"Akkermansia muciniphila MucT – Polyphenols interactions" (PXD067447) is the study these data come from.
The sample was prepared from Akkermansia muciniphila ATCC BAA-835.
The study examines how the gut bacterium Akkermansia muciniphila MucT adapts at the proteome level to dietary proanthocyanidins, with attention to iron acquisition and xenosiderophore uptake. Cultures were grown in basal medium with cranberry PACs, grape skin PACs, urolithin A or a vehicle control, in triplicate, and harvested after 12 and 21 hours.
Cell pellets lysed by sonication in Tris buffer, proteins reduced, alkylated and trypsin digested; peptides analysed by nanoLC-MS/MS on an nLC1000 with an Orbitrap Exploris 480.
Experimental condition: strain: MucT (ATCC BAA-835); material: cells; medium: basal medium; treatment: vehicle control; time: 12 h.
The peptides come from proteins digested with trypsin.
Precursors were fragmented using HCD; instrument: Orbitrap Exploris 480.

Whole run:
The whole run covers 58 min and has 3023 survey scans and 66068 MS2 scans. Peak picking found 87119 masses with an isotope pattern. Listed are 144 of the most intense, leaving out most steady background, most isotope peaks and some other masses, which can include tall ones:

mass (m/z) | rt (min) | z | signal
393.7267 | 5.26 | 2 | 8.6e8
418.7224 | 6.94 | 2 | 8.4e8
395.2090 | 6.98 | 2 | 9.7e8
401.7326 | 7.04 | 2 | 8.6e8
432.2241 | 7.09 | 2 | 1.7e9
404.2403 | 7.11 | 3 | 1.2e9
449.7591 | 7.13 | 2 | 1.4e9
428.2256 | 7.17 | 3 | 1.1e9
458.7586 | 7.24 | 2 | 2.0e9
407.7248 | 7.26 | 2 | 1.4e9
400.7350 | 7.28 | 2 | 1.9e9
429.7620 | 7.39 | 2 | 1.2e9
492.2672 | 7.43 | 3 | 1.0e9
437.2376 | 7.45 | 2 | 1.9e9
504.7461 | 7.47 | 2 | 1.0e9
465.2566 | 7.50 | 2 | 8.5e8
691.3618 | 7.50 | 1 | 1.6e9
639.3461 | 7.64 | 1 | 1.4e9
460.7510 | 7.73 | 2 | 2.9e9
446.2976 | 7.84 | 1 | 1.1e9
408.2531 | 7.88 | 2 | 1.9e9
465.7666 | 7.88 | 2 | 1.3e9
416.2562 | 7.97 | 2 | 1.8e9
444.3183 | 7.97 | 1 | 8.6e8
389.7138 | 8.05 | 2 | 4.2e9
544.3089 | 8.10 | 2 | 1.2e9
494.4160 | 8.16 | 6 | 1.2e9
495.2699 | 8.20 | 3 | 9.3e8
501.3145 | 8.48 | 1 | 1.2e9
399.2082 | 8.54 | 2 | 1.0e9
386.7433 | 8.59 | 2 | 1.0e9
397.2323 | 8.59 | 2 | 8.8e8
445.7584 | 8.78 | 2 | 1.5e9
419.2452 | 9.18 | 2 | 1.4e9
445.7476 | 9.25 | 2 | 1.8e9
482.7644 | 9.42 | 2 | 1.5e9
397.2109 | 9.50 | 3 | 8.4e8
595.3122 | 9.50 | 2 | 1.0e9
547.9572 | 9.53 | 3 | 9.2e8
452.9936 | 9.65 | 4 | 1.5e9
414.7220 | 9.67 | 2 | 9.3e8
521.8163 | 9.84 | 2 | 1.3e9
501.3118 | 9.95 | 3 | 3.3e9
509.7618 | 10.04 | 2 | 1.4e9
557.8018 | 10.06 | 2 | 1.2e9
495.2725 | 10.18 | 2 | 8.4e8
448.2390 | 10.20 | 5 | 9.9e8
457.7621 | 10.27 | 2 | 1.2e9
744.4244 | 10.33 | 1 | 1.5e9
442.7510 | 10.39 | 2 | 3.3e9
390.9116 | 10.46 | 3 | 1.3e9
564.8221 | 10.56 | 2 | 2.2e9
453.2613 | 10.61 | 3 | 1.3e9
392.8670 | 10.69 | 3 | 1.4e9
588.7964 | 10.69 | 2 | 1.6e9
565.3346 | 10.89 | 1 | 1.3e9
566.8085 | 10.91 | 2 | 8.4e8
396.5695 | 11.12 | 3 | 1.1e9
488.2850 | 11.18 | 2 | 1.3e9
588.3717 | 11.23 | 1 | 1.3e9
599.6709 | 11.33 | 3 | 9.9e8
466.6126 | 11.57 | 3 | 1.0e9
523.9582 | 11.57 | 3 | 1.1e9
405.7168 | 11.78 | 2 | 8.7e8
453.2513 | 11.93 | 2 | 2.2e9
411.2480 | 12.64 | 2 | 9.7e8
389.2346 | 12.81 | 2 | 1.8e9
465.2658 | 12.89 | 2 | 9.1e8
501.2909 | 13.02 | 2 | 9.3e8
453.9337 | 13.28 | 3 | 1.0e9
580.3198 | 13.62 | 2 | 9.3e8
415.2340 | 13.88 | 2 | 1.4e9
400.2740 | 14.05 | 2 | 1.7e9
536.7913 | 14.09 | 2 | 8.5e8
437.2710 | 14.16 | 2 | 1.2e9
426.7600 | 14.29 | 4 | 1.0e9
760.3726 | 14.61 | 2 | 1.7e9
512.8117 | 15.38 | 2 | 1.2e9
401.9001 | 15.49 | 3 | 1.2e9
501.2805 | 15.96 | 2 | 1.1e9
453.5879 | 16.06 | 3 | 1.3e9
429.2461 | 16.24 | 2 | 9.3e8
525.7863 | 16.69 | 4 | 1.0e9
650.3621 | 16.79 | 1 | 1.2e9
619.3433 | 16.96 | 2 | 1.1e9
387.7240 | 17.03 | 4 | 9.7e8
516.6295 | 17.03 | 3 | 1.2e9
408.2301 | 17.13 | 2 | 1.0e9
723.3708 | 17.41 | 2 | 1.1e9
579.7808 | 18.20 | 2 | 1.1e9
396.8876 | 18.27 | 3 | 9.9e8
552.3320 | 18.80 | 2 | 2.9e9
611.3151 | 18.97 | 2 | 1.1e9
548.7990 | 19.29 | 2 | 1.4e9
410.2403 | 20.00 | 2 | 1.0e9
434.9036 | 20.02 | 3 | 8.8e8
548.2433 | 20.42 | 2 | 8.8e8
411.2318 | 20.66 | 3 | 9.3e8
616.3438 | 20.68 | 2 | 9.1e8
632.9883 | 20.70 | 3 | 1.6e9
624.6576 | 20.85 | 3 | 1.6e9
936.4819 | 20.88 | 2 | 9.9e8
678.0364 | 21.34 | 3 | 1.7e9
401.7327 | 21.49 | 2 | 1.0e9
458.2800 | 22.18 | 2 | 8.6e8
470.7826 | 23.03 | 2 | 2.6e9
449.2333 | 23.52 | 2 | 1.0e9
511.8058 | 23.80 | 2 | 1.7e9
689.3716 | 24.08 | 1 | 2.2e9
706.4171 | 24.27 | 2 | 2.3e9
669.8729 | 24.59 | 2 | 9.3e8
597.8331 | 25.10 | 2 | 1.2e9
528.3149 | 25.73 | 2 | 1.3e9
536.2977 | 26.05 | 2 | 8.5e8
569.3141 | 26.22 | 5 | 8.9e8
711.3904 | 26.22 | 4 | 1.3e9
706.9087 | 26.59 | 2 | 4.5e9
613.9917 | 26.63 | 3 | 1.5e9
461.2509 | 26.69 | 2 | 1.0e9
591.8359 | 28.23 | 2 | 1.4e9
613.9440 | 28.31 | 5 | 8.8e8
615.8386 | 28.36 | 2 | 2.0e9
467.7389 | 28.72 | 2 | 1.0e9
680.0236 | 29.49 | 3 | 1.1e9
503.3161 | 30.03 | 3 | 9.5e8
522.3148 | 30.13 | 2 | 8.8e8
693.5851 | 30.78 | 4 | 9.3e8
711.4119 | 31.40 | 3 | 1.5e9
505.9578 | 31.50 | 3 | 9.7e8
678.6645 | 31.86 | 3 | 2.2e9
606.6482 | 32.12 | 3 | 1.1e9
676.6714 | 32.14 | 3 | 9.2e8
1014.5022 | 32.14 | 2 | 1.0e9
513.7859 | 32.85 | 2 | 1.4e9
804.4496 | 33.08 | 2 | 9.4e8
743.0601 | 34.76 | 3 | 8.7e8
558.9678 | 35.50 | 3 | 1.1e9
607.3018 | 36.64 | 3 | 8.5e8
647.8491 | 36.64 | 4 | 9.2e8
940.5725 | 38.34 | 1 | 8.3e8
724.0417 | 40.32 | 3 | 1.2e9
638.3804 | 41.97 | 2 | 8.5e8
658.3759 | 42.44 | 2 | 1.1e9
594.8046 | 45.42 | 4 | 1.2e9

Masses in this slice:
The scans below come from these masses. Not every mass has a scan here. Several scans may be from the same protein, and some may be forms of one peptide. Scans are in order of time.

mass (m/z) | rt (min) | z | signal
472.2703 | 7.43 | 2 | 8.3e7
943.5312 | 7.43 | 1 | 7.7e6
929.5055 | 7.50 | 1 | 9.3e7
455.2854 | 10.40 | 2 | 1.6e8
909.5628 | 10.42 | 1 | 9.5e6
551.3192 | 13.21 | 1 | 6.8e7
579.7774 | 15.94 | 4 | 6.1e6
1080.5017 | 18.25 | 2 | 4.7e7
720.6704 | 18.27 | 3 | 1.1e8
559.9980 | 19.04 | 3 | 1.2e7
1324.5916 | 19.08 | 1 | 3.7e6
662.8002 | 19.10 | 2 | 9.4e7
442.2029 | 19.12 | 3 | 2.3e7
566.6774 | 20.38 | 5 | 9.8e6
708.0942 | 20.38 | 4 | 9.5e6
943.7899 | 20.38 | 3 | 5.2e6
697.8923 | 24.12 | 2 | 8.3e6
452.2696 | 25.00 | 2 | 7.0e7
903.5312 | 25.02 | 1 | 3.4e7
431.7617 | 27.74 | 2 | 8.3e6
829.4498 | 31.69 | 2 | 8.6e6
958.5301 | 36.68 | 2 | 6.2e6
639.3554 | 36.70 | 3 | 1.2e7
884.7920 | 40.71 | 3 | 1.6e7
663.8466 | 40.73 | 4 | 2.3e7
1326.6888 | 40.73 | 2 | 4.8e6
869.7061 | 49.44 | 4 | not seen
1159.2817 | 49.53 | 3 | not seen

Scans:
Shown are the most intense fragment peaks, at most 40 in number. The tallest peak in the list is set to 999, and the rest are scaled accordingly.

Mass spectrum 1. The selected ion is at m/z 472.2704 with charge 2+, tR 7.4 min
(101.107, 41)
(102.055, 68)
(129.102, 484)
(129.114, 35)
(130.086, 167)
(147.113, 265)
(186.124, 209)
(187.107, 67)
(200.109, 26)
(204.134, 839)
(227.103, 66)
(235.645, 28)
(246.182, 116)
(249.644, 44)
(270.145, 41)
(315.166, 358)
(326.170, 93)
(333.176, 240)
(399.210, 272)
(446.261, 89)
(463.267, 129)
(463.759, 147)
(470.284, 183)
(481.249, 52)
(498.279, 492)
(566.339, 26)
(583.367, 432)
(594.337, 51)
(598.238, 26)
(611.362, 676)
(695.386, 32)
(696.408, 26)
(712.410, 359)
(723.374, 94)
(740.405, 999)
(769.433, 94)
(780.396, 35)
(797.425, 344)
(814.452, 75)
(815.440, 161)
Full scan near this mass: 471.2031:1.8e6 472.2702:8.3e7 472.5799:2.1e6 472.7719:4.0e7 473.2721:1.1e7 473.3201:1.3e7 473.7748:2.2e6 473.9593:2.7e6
Marked peaks:
y1 +K	147.113
y2 +G	204.134
y3 +E	333.176
y4 +I	446.261
b3 +RNQ	399.210
b4 +V	498.279
b4^2+	249.644
b5 +I	611.362
b6 +E	740.405
b7 +G	797.425
y1-H2O	129.102
y1-NH3	130.086
y2-H2O	186.124
y2-NH3	187.107
y3-H2O	315.166
b4-NH3	481.249
b5-NH3	594.337
b6-NH3	723.374
b7-NH3	780.396
a1	129.114
a4	470.284
a5	583.367
a6	712.410
a7	769.433
p-H2O^2+	463.267
p-NH3^2+	463.759
immonium K	101.107
immonium E	102.055
Peptide call: RNQVIEGK [confident, 99%]
From: PDZ/DHR/GLGF domain protein (Amuc_0175, B2ULX5)

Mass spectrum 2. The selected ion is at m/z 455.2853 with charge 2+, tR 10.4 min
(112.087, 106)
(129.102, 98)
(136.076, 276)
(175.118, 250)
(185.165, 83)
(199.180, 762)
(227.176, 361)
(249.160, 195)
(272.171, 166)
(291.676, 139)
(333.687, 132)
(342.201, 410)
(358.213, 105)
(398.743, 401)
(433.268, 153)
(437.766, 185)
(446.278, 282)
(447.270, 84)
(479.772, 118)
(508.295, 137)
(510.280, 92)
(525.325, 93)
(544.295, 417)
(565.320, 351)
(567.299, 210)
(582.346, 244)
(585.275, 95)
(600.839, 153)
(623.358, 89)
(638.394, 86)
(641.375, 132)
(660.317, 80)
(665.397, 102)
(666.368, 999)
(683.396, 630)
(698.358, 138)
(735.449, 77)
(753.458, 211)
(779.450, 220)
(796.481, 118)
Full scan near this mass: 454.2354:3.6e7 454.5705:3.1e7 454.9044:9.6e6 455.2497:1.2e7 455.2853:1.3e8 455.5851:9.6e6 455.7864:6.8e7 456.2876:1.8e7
Marked peaks:
y1 +R	175.118
y2 +P	272.171
y4 +PR	525.325
y5 +G	582.346
y5^2+	291.676
y6 +T	683.396
y6^2+	342.201
y7 +L	796.481
y7^2+	398.743
b2 +LL	227.176
b6	638.394
b7 +P	735.449
y4-NH3	508.295
y5-NH3	565.320
y6-NH3	666.368
y6-NH3^2+	333.687
y7-NH3	779.450
a2	199.180
p-H2O^2+	446.278
immonium R-NH3	112.087
Peptide call: LLTGPRPR [confident, 99%]
From: PDZ/DHR/GLGF domain protein (Amuc_0175, B2ULX5)

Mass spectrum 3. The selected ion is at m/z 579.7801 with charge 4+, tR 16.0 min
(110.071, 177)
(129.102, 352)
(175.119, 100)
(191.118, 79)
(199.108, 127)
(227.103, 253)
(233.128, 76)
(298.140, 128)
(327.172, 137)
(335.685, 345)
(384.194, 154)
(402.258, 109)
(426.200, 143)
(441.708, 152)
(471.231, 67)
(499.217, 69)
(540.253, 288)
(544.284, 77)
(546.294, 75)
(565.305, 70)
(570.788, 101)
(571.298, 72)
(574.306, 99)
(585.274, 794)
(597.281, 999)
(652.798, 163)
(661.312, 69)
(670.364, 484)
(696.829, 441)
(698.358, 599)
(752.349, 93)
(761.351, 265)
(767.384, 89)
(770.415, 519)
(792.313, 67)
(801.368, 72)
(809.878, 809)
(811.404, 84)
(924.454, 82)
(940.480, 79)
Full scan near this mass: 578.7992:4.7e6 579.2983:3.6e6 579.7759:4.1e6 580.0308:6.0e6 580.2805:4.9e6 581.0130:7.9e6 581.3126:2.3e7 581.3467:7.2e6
Marked peaks:
y1 +R	175.119
y3 +AR	402.258
y6 +SYD	767.384
y6^2+	384.194
y7^2+ +D	441.708
y8^2+ +D	499.217
y10^2+ +PV	597.281
y11^2+ +Q	661.312
y12^2+ +A	696.829
y13^2+ +E	761.351
y14^2+ +P	809.878
y14^3+	540.253
b5	471.231
b6 +N	585.274
b7 +I	698.358
b9 +PE	924.454
y11-NH3^2+	652.798
y13-H2O^2+	752.349
y14-NH3^2+	801.368
a7	670.364
internal PE-CO	199.108
internal PE	227.103
internal PEA	298.140
internal PEAQ	426.200
Peptide call: AGRGENIPEAQPVDDSYDARR [confident, 99%]
From: PDZ/DHR/GLGF domain protein (Amuc_0175, B2ULX5)

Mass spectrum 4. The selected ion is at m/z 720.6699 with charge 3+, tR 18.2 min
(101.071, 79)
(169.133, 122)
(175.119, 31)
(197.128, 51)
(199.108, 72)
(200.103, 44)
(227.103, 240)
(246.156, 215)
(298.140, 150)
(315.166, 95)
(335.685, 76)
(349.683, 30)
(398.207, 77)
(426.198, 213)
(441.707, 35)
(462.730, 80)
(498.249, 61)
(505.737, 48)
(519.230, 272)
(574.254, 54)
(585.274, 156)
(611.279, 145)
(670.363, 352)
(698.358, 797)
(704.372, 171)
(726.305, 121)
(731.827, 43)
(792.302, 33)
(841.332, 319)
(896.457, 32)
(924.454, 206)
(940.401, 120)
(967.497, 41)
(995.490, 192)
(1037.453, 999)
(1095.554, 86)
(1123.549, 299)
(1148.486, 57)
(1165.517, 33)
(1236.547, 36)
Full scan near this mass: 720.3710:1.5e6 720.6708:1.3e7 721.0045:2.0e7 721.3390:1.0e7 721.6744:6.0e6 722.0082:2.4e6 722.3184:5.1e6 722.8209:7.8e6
Relative to scan 3, this peptide measures about 156.10 Da lighter. The peaks in common include that scan's b6, b7, b9 and y1. Shifted by that mass, divided by the ion's charge: that scan's y3 to 246.156 (y2 here), y6 to 611.279 (y5 here), y10^2+ to 519.230 (y9^2+ here), y14^2+ to 731.827 (y13^2+ here).
Marked peaks:
y1 +R	175.119
y2 +A	246.156
y5 +SYD	611.279
y6 +D	726.305
y7 +D	841.332
y8 +V	940.401
y9 +P	1037.453
y9^2+	519.230
y10 +Q	1165.517
y11 +A	1236.547
y13^2+ +PE	731.827
b6	585.274
b7 +I	698.358
b7^2+	349.683
b8^2+ +P	398.207
b9 +E	924.454
b9^2+	462.730
b10 +A	995.490
b10^2+	498.249
b11 +Q	1123.549
y10-NH3	1148.486
y10-H2O^2+	574.254
a2	101.071
a7	670.363
a9	896.457
a10	967.497
a11	1095.554
internal PV-CO	169.133
internal PV	197.128
internal PE-CO	199.108
internal AQ	200.103
internal PE	227.103
internal PEA	298.140
internal PEAQ	426.198
Peptide call: AGRGENIPEAQPVDDSYDAR [confident, 99%]
From: PDZ/DHR/GLGF domain protein (Amuc_0175, B2ULX5)

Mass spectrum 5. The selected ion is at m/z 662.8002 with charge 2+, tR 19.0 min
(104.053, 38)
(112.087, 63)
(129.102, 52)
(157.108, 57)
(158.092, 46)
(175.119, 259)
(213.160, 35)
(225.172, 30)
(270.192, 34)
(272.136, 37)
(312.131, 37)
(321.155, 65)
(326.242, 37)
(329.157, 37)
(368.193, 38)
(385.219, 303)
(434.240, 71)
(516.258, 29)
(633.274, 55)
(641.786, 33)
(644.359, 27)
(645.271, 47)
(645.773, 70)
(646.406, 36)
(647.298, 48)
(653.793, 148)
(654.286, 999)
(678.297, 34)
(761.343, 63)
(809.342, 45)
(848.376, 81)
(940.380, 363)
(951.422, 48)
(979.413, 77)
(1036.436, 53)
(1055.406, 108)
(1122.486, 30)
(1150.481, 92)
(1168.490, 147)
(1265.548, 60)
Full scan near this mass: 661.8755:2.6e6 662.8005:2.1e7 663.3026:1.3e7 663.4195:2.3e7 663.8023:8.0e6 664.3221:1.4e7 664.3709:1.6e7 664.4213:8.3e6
Marked peaks:
y1 +R	175.119
y6	678.297
y7 +M	809.342
y8 +M	940.380
y9 +D	1055.406
y10 +L	1168.490
b2 +RL	270.192
b3 +D	385.219
b4 +M	516.258
b5 +M	647.298
b6 +N	761.343
b7 +S	848.376
b8 +M	979.413
b9 +G	1036.436
b10 +N	1150.481
y1-H2O	157.108
y1-NH3	158.092
y2-NH3	272.136
y3-NH3	329.157
b3-NH3	368.193
a8	951.422
a10	1122.486
p-H2O^2+	653.793
p-NH3^2+	654.286
immonium M	104.053
immonium R-NH3	112.087
Peptide call: RLDMMNSMGNR [confident, 99%]
From: PDZ/DHR/GLGF domain protein (Amuc_0175, B2ULX5)

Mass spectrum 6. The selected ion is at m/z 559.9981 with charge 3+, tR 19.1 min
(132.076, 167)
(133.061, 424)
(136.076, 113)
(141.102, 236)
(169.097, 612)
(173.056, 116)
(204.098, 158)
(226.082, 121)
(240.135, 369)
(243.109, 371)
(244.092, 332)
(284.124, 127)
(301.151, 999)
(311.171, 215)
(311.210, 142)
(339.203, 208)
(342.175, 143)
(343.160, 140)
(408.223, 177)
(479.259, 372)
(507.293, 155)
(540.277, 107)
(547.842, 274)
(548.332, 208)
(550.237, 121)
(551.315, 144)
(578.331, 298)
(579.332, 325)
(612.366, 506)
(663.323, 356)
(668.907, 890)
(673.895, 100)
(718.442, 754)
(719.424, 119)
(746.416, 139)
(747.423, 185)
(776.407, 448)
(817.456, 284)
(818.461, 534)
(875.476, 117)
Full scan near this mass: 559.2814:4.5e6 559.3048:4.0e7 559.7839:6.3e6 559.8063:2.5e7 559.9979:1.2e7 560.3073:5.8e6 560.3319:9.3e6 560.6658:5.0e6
Marked peaks:
y10^2+	547.842
y11^2+ +E	612.366
y12^2+ +I	668.907
y13^2+ +V	718.442
b2 +NQ	243.109
b3 +V	342.175
b2-NH3	226.082
Peptide call: NQVIEGKLLTGPRPR [fairly confident, 90%]
From: PDZ/DHR/GLGF domain protein (Amuc_0175, B2ULX5)
Likely co-fragmented peptide: APAVPAAPAAPAN [z=2] - y1 133.061, b2 169.097, y2 204.098, b3 240.135, y3 301.151, b4 339.203, b6 507.293, y6 540.277, b7 578.331, b9 746.416, b10 817.456

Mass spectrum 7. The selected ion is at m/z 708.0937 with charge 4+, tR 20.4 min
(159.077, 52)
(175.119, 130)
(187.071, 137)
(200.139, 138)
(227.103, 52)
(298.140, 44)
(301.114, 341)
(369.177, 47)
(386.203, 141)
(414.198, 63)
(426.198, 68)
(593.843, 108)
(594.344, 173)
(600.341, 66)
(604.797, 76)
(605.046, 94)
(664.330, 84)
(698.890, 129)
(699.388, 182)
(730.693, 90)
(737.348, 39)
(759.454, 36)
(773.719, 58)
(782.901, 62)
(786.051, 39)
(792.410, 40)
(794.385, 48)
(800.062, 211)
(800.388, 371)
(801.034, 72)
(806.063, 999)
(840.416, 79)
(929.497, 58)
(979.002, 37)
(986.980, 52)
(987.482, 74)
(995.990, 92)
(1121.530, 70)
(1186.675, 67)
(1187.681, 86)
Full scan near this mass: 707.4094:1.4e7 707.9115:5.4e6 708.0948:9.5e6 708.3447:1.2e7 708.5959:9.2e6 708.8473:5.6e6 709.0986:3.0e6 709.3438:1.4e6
Marked peaks:
y1 +R	175.119
y9^2+	600.341
y12^2+ +SYD	782.901
y13^2+ +D	840.416
y16^2+ +PVD	995.990
y16^3+	664.330
y18^3+ +AQ	730.693
y20^3+ +PE	806.063
b2 +GE	187.071
b3 +N	301.114
b4 +I	414.198
y16-H2O^2+	986.980
y16-NH3^2+	987.482
a2	159.077
a4	386.203
internal PE	227.103
internal PEA	298.140
internal PEAQ	426.198
Peptide call: GENIPEAQPVDDSYDARRLEENRR [fairly confident, 90%]
From: PDZ/DHR/GLGF domain protein (Amuc_0175, B2ULX5)

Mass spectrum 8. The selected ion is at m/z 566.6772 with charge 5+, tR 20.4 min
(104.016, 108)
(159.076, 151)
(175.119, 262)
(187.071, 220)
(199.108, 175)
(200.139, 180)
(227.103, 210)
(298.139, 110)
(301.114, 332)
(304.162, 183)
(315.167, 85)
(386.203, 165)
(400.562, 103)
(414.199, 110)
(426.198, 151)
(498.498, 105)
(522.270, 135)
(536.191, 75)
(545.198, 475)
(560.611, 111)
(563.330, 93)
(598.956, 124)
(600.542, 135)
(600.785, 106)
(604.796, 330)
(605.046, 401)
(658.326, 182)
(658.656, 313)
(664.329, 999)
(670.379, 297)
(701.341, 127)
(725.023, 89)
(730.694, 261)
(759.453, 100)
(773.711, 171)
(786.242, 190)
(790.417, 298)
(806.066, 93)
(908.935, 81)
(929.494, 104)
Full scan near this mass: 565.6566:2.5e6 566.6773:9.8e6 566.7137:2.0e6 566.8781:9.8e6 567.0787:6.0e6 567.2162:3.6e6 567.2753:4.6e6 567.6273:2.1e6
Same neutral mass as scan 7, at another charge and at about the same time. Recurring here: scan 7's b2, b3, b4, y1, y16^3+, y18^3+ and y20^3+.
Marked peaks:
y1 +R	175.119
y9^3+	400.562
y12^3+ +SYD	522.270
y13^3+ +D	560.611
y14^3+ +D	598.956
y16^3+ +PV	664.329
y18^3+ +AQ	730.694
y19^3+ +E	773.711
y20^3+ +P	806.066
b2 +GE	187.071
b3 +N	301.114
b4 +I	414.199
a2	159.076
a4	386.203
internal PEA	298.139
internal PEAQ	426.198
Peptide call: GENIPEAQPVDDSYDARRLEENRR [fairly confident, 90%]
From: PDZ/DHR/GLGF domain protein (Amuc_0175, B2ULX5)

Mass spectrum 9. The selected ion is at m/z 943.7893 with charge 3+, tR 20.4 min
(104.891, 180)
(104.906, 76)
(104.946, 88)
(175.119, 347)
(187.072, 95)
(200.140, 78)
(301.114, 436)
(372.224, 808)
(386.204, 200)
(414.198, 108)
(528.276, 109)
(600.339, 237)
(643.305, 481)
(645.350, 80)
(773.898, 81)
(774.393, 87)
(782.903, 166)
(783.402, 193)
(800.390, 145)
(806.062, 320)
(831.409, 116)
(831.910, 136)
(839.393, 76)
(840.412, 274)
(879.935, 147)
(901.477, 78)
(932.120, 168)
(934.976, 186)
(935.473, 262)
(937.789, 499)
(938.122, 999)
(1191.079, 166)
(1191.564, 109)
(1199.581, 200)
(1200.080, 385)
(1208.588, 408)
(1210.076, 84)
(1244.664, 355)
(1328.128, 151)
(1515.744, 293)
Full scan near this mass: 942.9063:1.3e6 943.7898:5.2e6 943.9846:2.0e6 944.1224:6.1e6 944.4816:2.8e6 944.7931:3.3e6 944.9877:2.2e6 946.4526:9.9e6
The same neutral mass as scan 7, at another charge and at about the same time. The peaks in common include that scan's b2, b3, b4, y1, y9^2+, y12^2+ and y13^2+.
Marked peaks:
y1 +R	175.119
y9^2+	600.339
y12^2+ +SYD	782.903
y13^2+ +D	840.412
y20^2+	1208.588
b2 +GE	187.072
b3 +N	301.114
b4 +I	414.198
b8	839.393
b23^2+	1328.128
y12-H2O^2+	773.898
y12-NH3^2+	774.393
y13-H2O^2+	831.409
y13-NH3^2+	831.910
y20-H2O^2+	1199.581
y20-NH3^2+	1200.080
a4	386.204
p-H2O^3+	937.789
p-NH3^3+	938.122
internal RLEE	528.276
y12^2+ 13C	783.402
Peptide call: GENIPEAQPVDDSYDARRLEENRR [fairly confident, 90%]
From: PDZ/DHR/GLGF domain protein (Amuc_0175, B2ULX5)

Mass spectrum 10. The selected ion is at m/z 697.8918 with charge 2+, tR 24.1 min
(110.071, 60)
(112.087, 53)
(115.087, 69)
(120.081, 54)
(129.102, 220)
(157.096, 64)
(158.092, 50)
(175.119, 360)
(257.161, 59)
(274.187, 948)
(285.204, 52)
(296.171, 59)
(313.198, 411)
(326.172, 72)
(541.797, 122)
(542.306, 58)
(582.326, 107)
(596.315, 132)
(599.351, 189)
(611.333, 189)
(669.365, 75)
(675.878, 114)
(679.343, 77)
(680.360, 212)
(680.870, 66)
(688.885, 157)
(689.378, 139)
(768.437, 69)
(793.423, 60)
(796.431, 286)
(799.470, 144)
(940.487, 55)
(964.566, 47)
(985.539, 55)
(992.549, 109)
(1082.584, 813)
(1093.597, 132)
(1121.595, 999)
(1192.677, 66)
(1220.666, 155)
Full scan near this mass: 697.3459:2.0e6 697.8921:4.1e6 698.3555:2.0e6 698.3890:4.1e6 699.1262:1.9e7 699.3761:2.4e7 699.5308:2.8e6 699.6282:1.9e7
Marked peaks:
y1 +R	175.119
y2 +V	274.187
y5 +PVE	599.351
y7 +TV	799.470
y9 +GE	985.539
y10 +P	1082.584
y10^2+	541.797
b2 +GV	157.096
b3 +R	313.198
b6 +PGE	596.315
b8 +TV	796.431
b10 +PV	992.549
b11 +E	1121.595
b12 +V	1220.666
y1-NH3	158.092
y2-NH3	257.161
y5-NH3	582.326
y11-NH3^2+	611.333
b3-NH3	296.171
a2	129.102
a3	285.204
a8	768.437
a11	1093.597
a12	1192.677
p-H2O^2+	688.885
p-NH3^2+	689.378
internal PVE	326.172
immonium R-NH3	112.087
Peptide call: GVRPGETVPVEVR [confident, 99%]
From: PDZ/DHR/GLGF domain protein (Amuc_0175, B2ULX5)

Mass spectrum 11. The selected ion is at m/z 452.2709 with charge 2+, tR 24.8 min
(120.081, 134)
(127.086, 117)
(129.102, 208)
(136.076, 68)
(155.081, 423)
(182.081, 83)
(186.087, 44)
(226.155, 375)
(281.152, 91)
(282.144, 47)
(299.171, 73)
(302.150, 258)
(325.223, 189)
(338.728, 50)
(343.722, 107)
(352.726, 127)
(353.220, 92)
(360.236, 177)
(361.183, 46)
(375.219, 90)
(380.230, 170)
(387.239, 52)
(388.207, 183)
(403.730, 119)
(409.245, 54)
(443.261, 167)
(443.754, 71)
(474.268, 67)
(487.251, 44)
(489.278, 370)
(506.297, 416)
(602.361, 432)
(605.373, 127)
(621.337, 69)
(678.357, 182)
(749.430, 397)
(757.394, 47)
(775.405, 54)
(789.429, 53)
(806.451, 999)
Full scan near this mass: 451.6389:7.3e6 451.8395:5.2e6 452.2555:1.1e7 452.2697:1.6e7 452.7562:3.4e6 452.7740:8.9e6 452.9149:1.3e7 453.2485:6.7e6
Marked peaks:
y1 +Y	182.081
y2 +V	281.152
y3 +K	409.245
y4 +P	506.297
b2 +QG	186.087
b3 +L	299.171
b3-NH3	282.144
b4-H2O	380.230
b7-H2O^2+	352.726
b7-NH3^2+	353.220
p-H2O^2+	443.261
p-NH3^2+	443.754
internal VPK	325.223
immonium Y	136.076
Peptide call: QGLVPKVY [confident, 99%]
From: PDZ/DHR/GLGF domain protein (Amuc_0175, B2ULX5)

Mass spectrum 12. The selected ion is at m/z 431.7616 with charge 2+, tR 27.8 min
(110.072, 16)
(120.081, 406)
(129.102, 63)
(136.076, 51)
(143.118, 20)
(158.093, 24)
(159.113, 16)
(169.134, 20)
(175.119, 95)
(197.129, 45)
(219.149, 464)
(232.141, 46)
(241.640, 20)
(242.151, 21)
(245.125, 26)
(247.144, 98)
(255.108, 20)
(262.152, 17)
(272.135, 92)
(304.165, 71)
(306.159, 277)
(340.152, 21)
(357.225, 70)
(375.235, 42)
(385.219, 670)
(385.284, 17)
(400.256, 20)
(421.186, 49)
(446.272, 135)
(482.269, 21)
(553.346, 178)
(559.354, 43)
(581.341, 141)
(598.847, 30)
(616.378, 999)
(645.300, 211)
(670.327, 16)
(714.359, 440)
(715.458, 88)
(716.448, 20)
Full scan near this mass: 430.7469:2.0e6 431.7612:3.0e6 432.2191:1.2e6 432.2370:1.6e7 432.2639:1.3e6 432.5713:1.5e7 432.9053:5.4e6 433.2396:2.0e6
Marked peaks:
y1 +R	175.119
y2 +S	262.152
y3 +L	375.235
y4 +A	446.272
y5 +L	559.354
y6 +G	616.378
b2 +FV	247.144
b3 +G	304.165
y1-NH3	158.093
y2-NH3	245.125
y3-H2O	357.225
a2	219.149
internal GLA	242.151
immonium F	120.081
Peptide call: FVGLALSR [confident, 99%]
From: PDZ/DHR/GLGF domain protein (Amuc_0175, B2ULX5)

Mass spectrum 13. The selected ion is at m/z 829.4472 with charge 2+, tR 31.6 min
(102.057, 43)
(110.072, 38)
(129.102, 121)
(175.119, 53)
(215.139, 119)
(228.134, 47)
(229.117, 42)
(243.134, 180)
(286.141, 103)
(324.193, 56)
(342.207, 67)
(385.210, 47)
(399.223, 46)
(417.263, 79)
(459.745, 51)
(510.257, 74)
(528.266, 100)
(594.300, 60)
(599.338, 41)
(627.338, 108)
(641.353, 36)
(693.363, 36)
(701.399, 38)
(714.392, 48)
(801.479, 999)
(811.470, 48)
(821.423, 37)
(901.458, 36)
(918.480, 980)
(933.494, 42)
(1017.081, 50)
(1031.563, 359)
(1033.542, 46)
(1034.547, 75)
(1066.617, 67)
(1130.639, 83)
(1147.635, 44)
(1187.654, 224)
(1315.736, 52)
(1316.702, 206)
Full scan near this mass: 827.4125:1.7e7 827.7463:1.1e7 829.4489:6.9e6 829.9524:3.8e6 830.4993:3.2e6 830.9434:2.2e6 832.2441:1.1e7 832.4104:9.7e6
Marked peaks:
y1 +R	175.119
y4 +QQY	594.300
y5 +V	693.363
y6 +Q	821.423
y7 +P	918.480
y7^2+	459.745
y8 +L	1031.563
y9 +V	1130.639
y10 +G	1187.654
y11 +E	1316.702
b2 +EL	243.134
b3 +V	342.207
b5 +EG	528.266
b6 +V	627.338
y7-NH3	901.458
b3-H2O	324.193
b5-H2O	510.257
a1	102.057
a2	215.139
a6	599.338
internal QV	228.134
internal VE	229.117
internal VEG	286.141
internal VEGV	385.210
internal LVEG	399.223
Peptide call: ELVEGVLPQVQQYR [confident, 99%]
From: PDZ/DHR/GLGF domain protein (Amuc_0175, B2ULX5)

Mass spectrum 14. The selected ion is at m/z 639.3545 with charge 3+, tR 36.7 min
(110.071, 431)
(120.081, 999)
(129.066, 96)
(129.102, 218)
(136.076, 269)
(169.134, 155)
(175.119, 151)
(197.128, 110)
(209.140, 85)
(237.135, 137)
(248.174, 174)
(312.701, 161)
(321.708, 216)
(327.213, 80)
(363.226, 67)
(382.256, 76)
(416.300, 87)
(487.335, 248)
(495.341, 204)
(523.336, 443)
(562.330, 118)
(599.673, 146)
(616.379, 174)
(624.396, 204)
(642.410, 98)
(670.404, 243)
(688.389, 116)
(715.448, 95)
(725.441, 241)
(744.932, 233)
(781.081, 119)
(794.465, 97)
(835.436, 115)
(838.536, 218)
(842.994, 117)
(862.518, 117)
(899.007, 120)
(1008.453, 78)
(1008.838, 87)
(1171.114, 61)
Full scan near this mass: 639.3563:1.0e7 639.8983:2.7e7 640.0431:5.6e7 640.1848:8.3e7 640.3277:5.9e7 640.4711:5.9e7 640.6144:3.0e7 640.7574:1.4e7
Marked peaks:
y1 +R	175.119
y6	616.379
y7 +V	715.448
y8 +F	862.518
y13^2+	688.389
y14^2+ +I	744.932
y15^2+ +V	794.465
y16^2+ +P	842.994
y16^3+	562.330
b2 +AG	129.066
immonium F	120.081
Peptide call: AGCPVIDVNGKFVGLALSR [confident, 99%]
From: PDZ/DHR/GLGF domain protein (Amuc_0175, B2ULX5)

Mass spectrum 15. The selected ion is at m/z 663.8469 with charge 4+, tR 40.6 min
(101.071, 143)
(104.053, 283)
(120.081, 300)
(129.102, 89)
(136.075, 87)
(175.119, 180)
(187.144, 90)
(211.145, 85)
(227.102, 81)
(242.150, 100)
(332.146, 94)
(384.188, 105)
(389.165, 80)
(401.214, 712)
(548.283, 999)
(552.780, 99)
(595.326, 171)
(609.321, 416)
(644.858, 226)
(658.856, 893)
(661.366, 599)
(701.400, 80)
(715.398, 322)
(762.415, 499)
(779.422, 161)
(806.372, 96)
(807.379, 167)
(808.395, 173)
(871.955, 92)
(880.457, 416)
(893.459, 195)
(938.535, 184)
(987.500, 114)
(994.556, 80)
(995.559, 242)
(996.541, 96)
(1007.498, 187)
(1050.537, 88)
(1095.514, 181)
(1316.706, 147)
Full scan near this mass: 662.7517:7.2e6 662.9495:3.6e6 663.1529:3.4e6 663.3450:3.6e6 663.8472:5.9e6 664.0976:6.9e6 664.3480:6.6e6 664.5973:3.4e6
Marked peaks:
y1 +R	175.119
y3 +PE	401.214
y4 +F	548.283
y5 +L	661.366
y6 +T	762.415
y7 +M	893.459
y9 +SD	1095.514
b8	1007.498
b9^2+ +P	552.780
b10^2+ +L	609.321
b11 +V	1316.706
b11^2+	658.856
b12^2+ +I	715.398
b13^2+ +Q	779.422
b15^2+ +SD	880.457
y3-NH3	384.188
b17-H2O^2+	987.500
internal PL	211.145
internal PE	227.102
internal IQ	242.150
immonium Q	101.071
immonium M	104.053
immonium F	120.081
Peptide call: MSLKRDEFPLVIQSDMTLFPER [confident, 99%]
From: PDZ/DHR/GLGF domain protein (Amuc_0175, B2ULX5)

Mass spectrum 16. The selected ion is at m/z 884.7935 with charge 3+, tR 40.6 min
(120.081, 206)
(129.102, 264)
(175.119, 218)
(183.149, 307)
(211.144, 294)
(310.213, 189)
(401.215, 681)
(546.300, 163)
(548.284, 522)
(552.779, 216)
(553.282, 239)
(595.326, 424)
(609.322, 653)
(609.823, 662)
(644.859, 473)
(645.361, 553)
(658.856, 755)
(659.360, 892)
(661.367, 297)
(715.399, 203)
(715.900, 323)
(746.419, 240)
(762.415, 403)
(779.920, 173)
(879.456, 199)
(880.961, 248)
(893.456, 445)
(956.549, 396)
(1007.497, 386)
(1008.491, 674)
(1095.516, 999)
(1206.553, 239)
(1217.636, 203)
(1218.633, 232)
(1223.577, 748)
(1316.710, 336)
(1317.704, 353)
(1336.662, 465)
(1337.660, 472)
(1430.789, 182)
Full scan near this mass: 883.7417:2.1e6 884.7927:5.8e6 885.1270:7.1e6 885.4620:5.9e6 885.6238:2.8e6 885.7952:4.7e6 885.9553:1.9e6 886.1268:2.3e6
The same neutral mass as scan 15, at another charge and at about the same time. The peaks in common include scan 15's b12^2+, y1, y3, y4, y5, y6, y7 and y9.
Marked peaks:
y1 +R	175.119
y3 +PE	401.215
y4 +F	548.284
y5 +L	661.367
y6 +T	762.415
y7 +M	893.456
y8 +D	1008.491
y9 +S	1095.516
y10 +Q	1223.577
y11 +I	1336.662
b8	1007.497
b9^2+ +P	552.779
b10 +L	1217.636
b10^2+	609.322
b11 +V	1316.710
b11^2+	658.856
b12^2+ +I	715.399
y10-NH3	1206.553
internal PL-CO	183.149
internal PL	211.144
internal PLV	310.213
immonium F	120.081
b9^2+ 13C	553.282
b10^2+ 13C	609.823
b11^2+ 13C	659.360
b12^2+ 13C	715.900
b10 13C	1218.633
b11 13C	1317.704
y11 13C	1337.660
Peptide call: MSLKRDEFPLVIQSDMTLFPER [confident, 99%]
From: PDZ/DHR/GLGF domain protein (Amuc_0175, B2ULX5)

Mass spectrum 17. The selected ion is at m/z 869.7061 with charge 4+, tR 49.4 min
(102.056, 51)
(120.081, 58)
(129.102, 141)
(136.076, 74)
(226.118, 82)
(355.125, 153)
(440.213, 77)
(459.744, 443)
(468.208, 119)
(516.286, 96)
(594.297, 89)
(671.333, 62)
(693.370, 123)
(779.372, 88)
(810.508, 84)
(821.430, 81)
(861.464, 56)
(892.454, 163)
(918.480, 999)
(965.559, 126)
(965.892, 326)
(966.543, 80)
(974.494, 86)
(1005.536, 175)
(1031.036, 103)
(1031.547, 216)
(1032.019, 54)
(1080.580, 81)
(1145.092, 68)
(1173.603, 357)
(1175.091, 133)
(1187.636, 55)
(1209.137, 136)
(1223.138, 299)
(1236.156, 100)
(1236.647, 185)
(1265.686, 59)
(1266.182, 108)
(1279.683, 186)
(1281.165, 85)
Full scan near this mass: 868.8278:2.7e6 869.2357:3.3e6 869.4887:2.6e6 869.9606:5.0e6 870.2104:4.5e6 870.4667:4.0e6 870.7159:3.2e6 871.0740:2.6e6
Marked peaks:
y4	594.297
y5 +V	693.370
y6 +Q	821.430
y7 +P	918.480
y7^2+	459.744
y8^2+ +L	516.286
y20^2+	1236.156
b7	779.372
b8 +I	892.454
b9 +L	1005.536
b16^2+	974.494
b17^2+ +L	1031.036
b18^2+ +V	1080.580
b19^2+ +E	1145.092
b20^2+ +G	1173.603
b21^2+ +V	1223.138
b22^2+ +L	1279.683
internal PQ	226.118
immonium E	102.056
immonium Y	136.076
b17^2+ 13C	1031.547
y20^2+ 13C	1236.647
Peptide call: AGRTETYILPSWIC(pam)RELVEGVLPQVQQYR [doubtful, 35%]
From: PDZ/DHR/GLGF domain protein (Amuc_0175, B2ULX5), if the peptide is right

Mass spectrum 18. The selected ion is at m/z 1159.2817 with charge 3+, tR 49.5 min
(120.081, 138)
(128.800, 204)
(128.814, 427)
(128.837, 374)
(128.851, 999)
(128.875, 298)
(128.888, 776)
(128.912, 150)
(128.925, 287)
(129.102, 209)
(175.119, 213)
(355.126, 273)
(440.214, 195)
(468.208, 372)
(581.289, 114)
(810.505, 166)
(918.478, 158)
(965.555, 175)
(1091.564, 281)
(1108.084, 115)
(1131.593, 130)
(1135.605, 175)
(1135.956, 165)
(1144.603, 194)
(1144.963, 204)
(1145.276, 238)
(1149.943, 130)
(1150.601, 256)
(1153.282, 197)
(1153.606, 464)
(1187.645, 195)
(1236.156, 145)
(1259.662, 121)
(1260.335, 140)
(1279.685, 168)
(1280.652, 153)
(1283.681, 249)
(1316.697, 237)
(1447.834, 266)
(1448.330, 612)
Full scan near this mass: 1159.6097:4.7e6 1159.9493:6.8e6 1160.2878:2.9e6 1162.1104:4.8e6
Marked peaks:
y1 +R	175.119
y7	918.478
y10 +GVL	1187.645
y11 +E	1316.697
y20^2+	1236.156
b22^2+	1279.685
y18-NH3^2+	1135.605
y21-H2O^2+	1283.681
p-H2O^3+	1153.282
p-NH3^3+	1153.606
Peptide call: AGRTETYILPSWIC(pam)RELVEGVLPQVQQYR [doubtful, 35%]
From: PDZ/DHR/GLGF domain protein (Amuc_0175, B2ULX5), if the peptide is right

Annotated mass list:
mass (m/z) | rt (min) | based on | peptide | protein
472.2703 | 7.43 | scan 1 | RNQVIEGK | PDZ/DHR/GLGF domain protein (B2ULX5)
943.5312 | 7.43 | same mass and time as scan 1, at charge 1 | RNQVIEGK | PDZ/DHR/GLGF domain protein (B2ULX5)
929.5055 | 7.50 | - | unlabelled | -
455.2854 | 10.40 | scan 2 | LLTGPRPR | PDZ/DHR/GLGF domain protein (B2ULX5)
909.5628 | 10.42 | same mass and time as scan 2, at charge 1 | LLTGPRPR | PDZ/DHR/GLGF domain protein (B2ULX5)
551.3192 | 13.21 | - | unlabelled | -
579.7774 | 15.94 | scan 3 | AGRGENIPEAQPVDDSYDARR | PDZ/DHR/GLGF domain protein (B2ULX5)
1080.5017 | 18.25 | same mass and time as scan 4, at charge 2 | AGRGENIPEAQPVDDSYDAR | PDZ/DHR/GLGF domain protein (B2ULX5)
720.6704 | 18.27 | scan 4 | AGRGENIPEAQPVDDSYDAR | PDZ/DHR/GLGF domain protein (B2ULX5)
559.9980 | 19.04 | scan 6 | NQVIEGKLLTGPRPR | PDZ/DHR/GLGF domain protein (B2ULX5)
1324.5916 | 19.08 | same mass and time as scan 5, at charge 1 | RLDMMNSMGNR | PDZ/DHR/GLGF domain protein (B2ULX5)
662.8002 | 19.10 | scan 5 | RLDMMNSMGNR | PDZ/DHR/GLGF domain protein (B2ULX5)
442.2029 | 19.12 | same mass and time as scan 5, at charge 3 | RLDMMNSMGNR | PDZ/DHR/GLGF domain protein (B2ULX5)
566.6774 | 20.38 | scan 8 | GENIPEAQPVDDSYDARRLEENRR | PDZ/DHR/GLGF domain protein (B2ULX5)
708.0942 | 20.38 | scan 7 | GENIPEAQPVDDSYDARRLEENRR | PDZ/DHR/GLGF domain protein (B2ULX5)
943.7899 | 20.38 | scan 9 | GENIPEAQPVDDSYDARRLEENRR | PDZ/DHR/GLGF domain protein (B2ULX5)
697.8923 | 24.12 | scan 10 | GVRPGETVPVEVR | PDZ/DHR/GLGF domain protein (B2ULX5)
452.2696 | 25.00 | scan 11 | QGLVPKVY | PDZ/DHR/GLGF domain protein (B2ULX5)
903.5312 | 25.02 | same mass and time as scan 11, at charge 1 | QGLVPKVY | PDZ/DHR/GLGF domain protein (B2ULX5)
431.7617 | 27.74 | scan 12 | FVGLALSR | PDZ/DHR/GLGF domain protein (B2ULX5)
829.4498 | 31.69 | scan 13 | ELVEGVLPQVQQYR | PDZ/DHR/GLGF domain protein (B2ULX5)
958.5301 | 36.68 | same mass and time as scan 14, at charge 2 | AGCPVIDVNGKFVGLALSR | PDZ/DHR/GLGF domain protein (B2ULX5)
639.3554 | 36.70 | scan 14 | AGCPVIDVNGKFVGLALSR | PDZ/DHR/GLGF domain protein (B2ULX5)
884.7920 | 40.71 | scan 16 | MSLKRDEFPLVIQSDMTLFPER | PDZ/DHR/GLGF domain protein (B2ULX5)
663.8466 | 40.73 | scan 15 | MSLKRDEFPLVIQSDMTLFPER | PDZ/DHR/GLGF domain protein (B2ULX5)
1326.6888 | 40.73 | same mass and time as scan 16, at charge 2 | MSLKRDEFPLVIQSDMTLFPER | PDZ/DHR/GLGF domain protein (B2ULX5)
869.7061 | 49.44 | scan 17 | AGRTETYILPSWIC(pam)RELVEGVLPQVQQYR (only a guess) | PDZ/DHR/GLGF domain protein (B2ULX5), if the peptide is right
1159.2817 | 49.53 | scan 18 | AGRTETYILPSWIC(pam)RELVEGVLPQVQQYR (only a guess) | PDZ/DHR/GLGF domain protein (B2ULX5), if the peptide is right

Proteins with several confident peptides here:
- Scans 1, 2, 3, 4, 5, 6, 7, 8, 9, 10, 11, 12, 13, 14, 15 and 16: 13 peptides of PDZ/DHR/GLGF domain protein (Amuc_0175, B2ULX5). These scans cover residues 230-242, 244-259, 267-318, 334-374 and 383-390 of its 390 residues. Scans 17 and 18 may belong here too.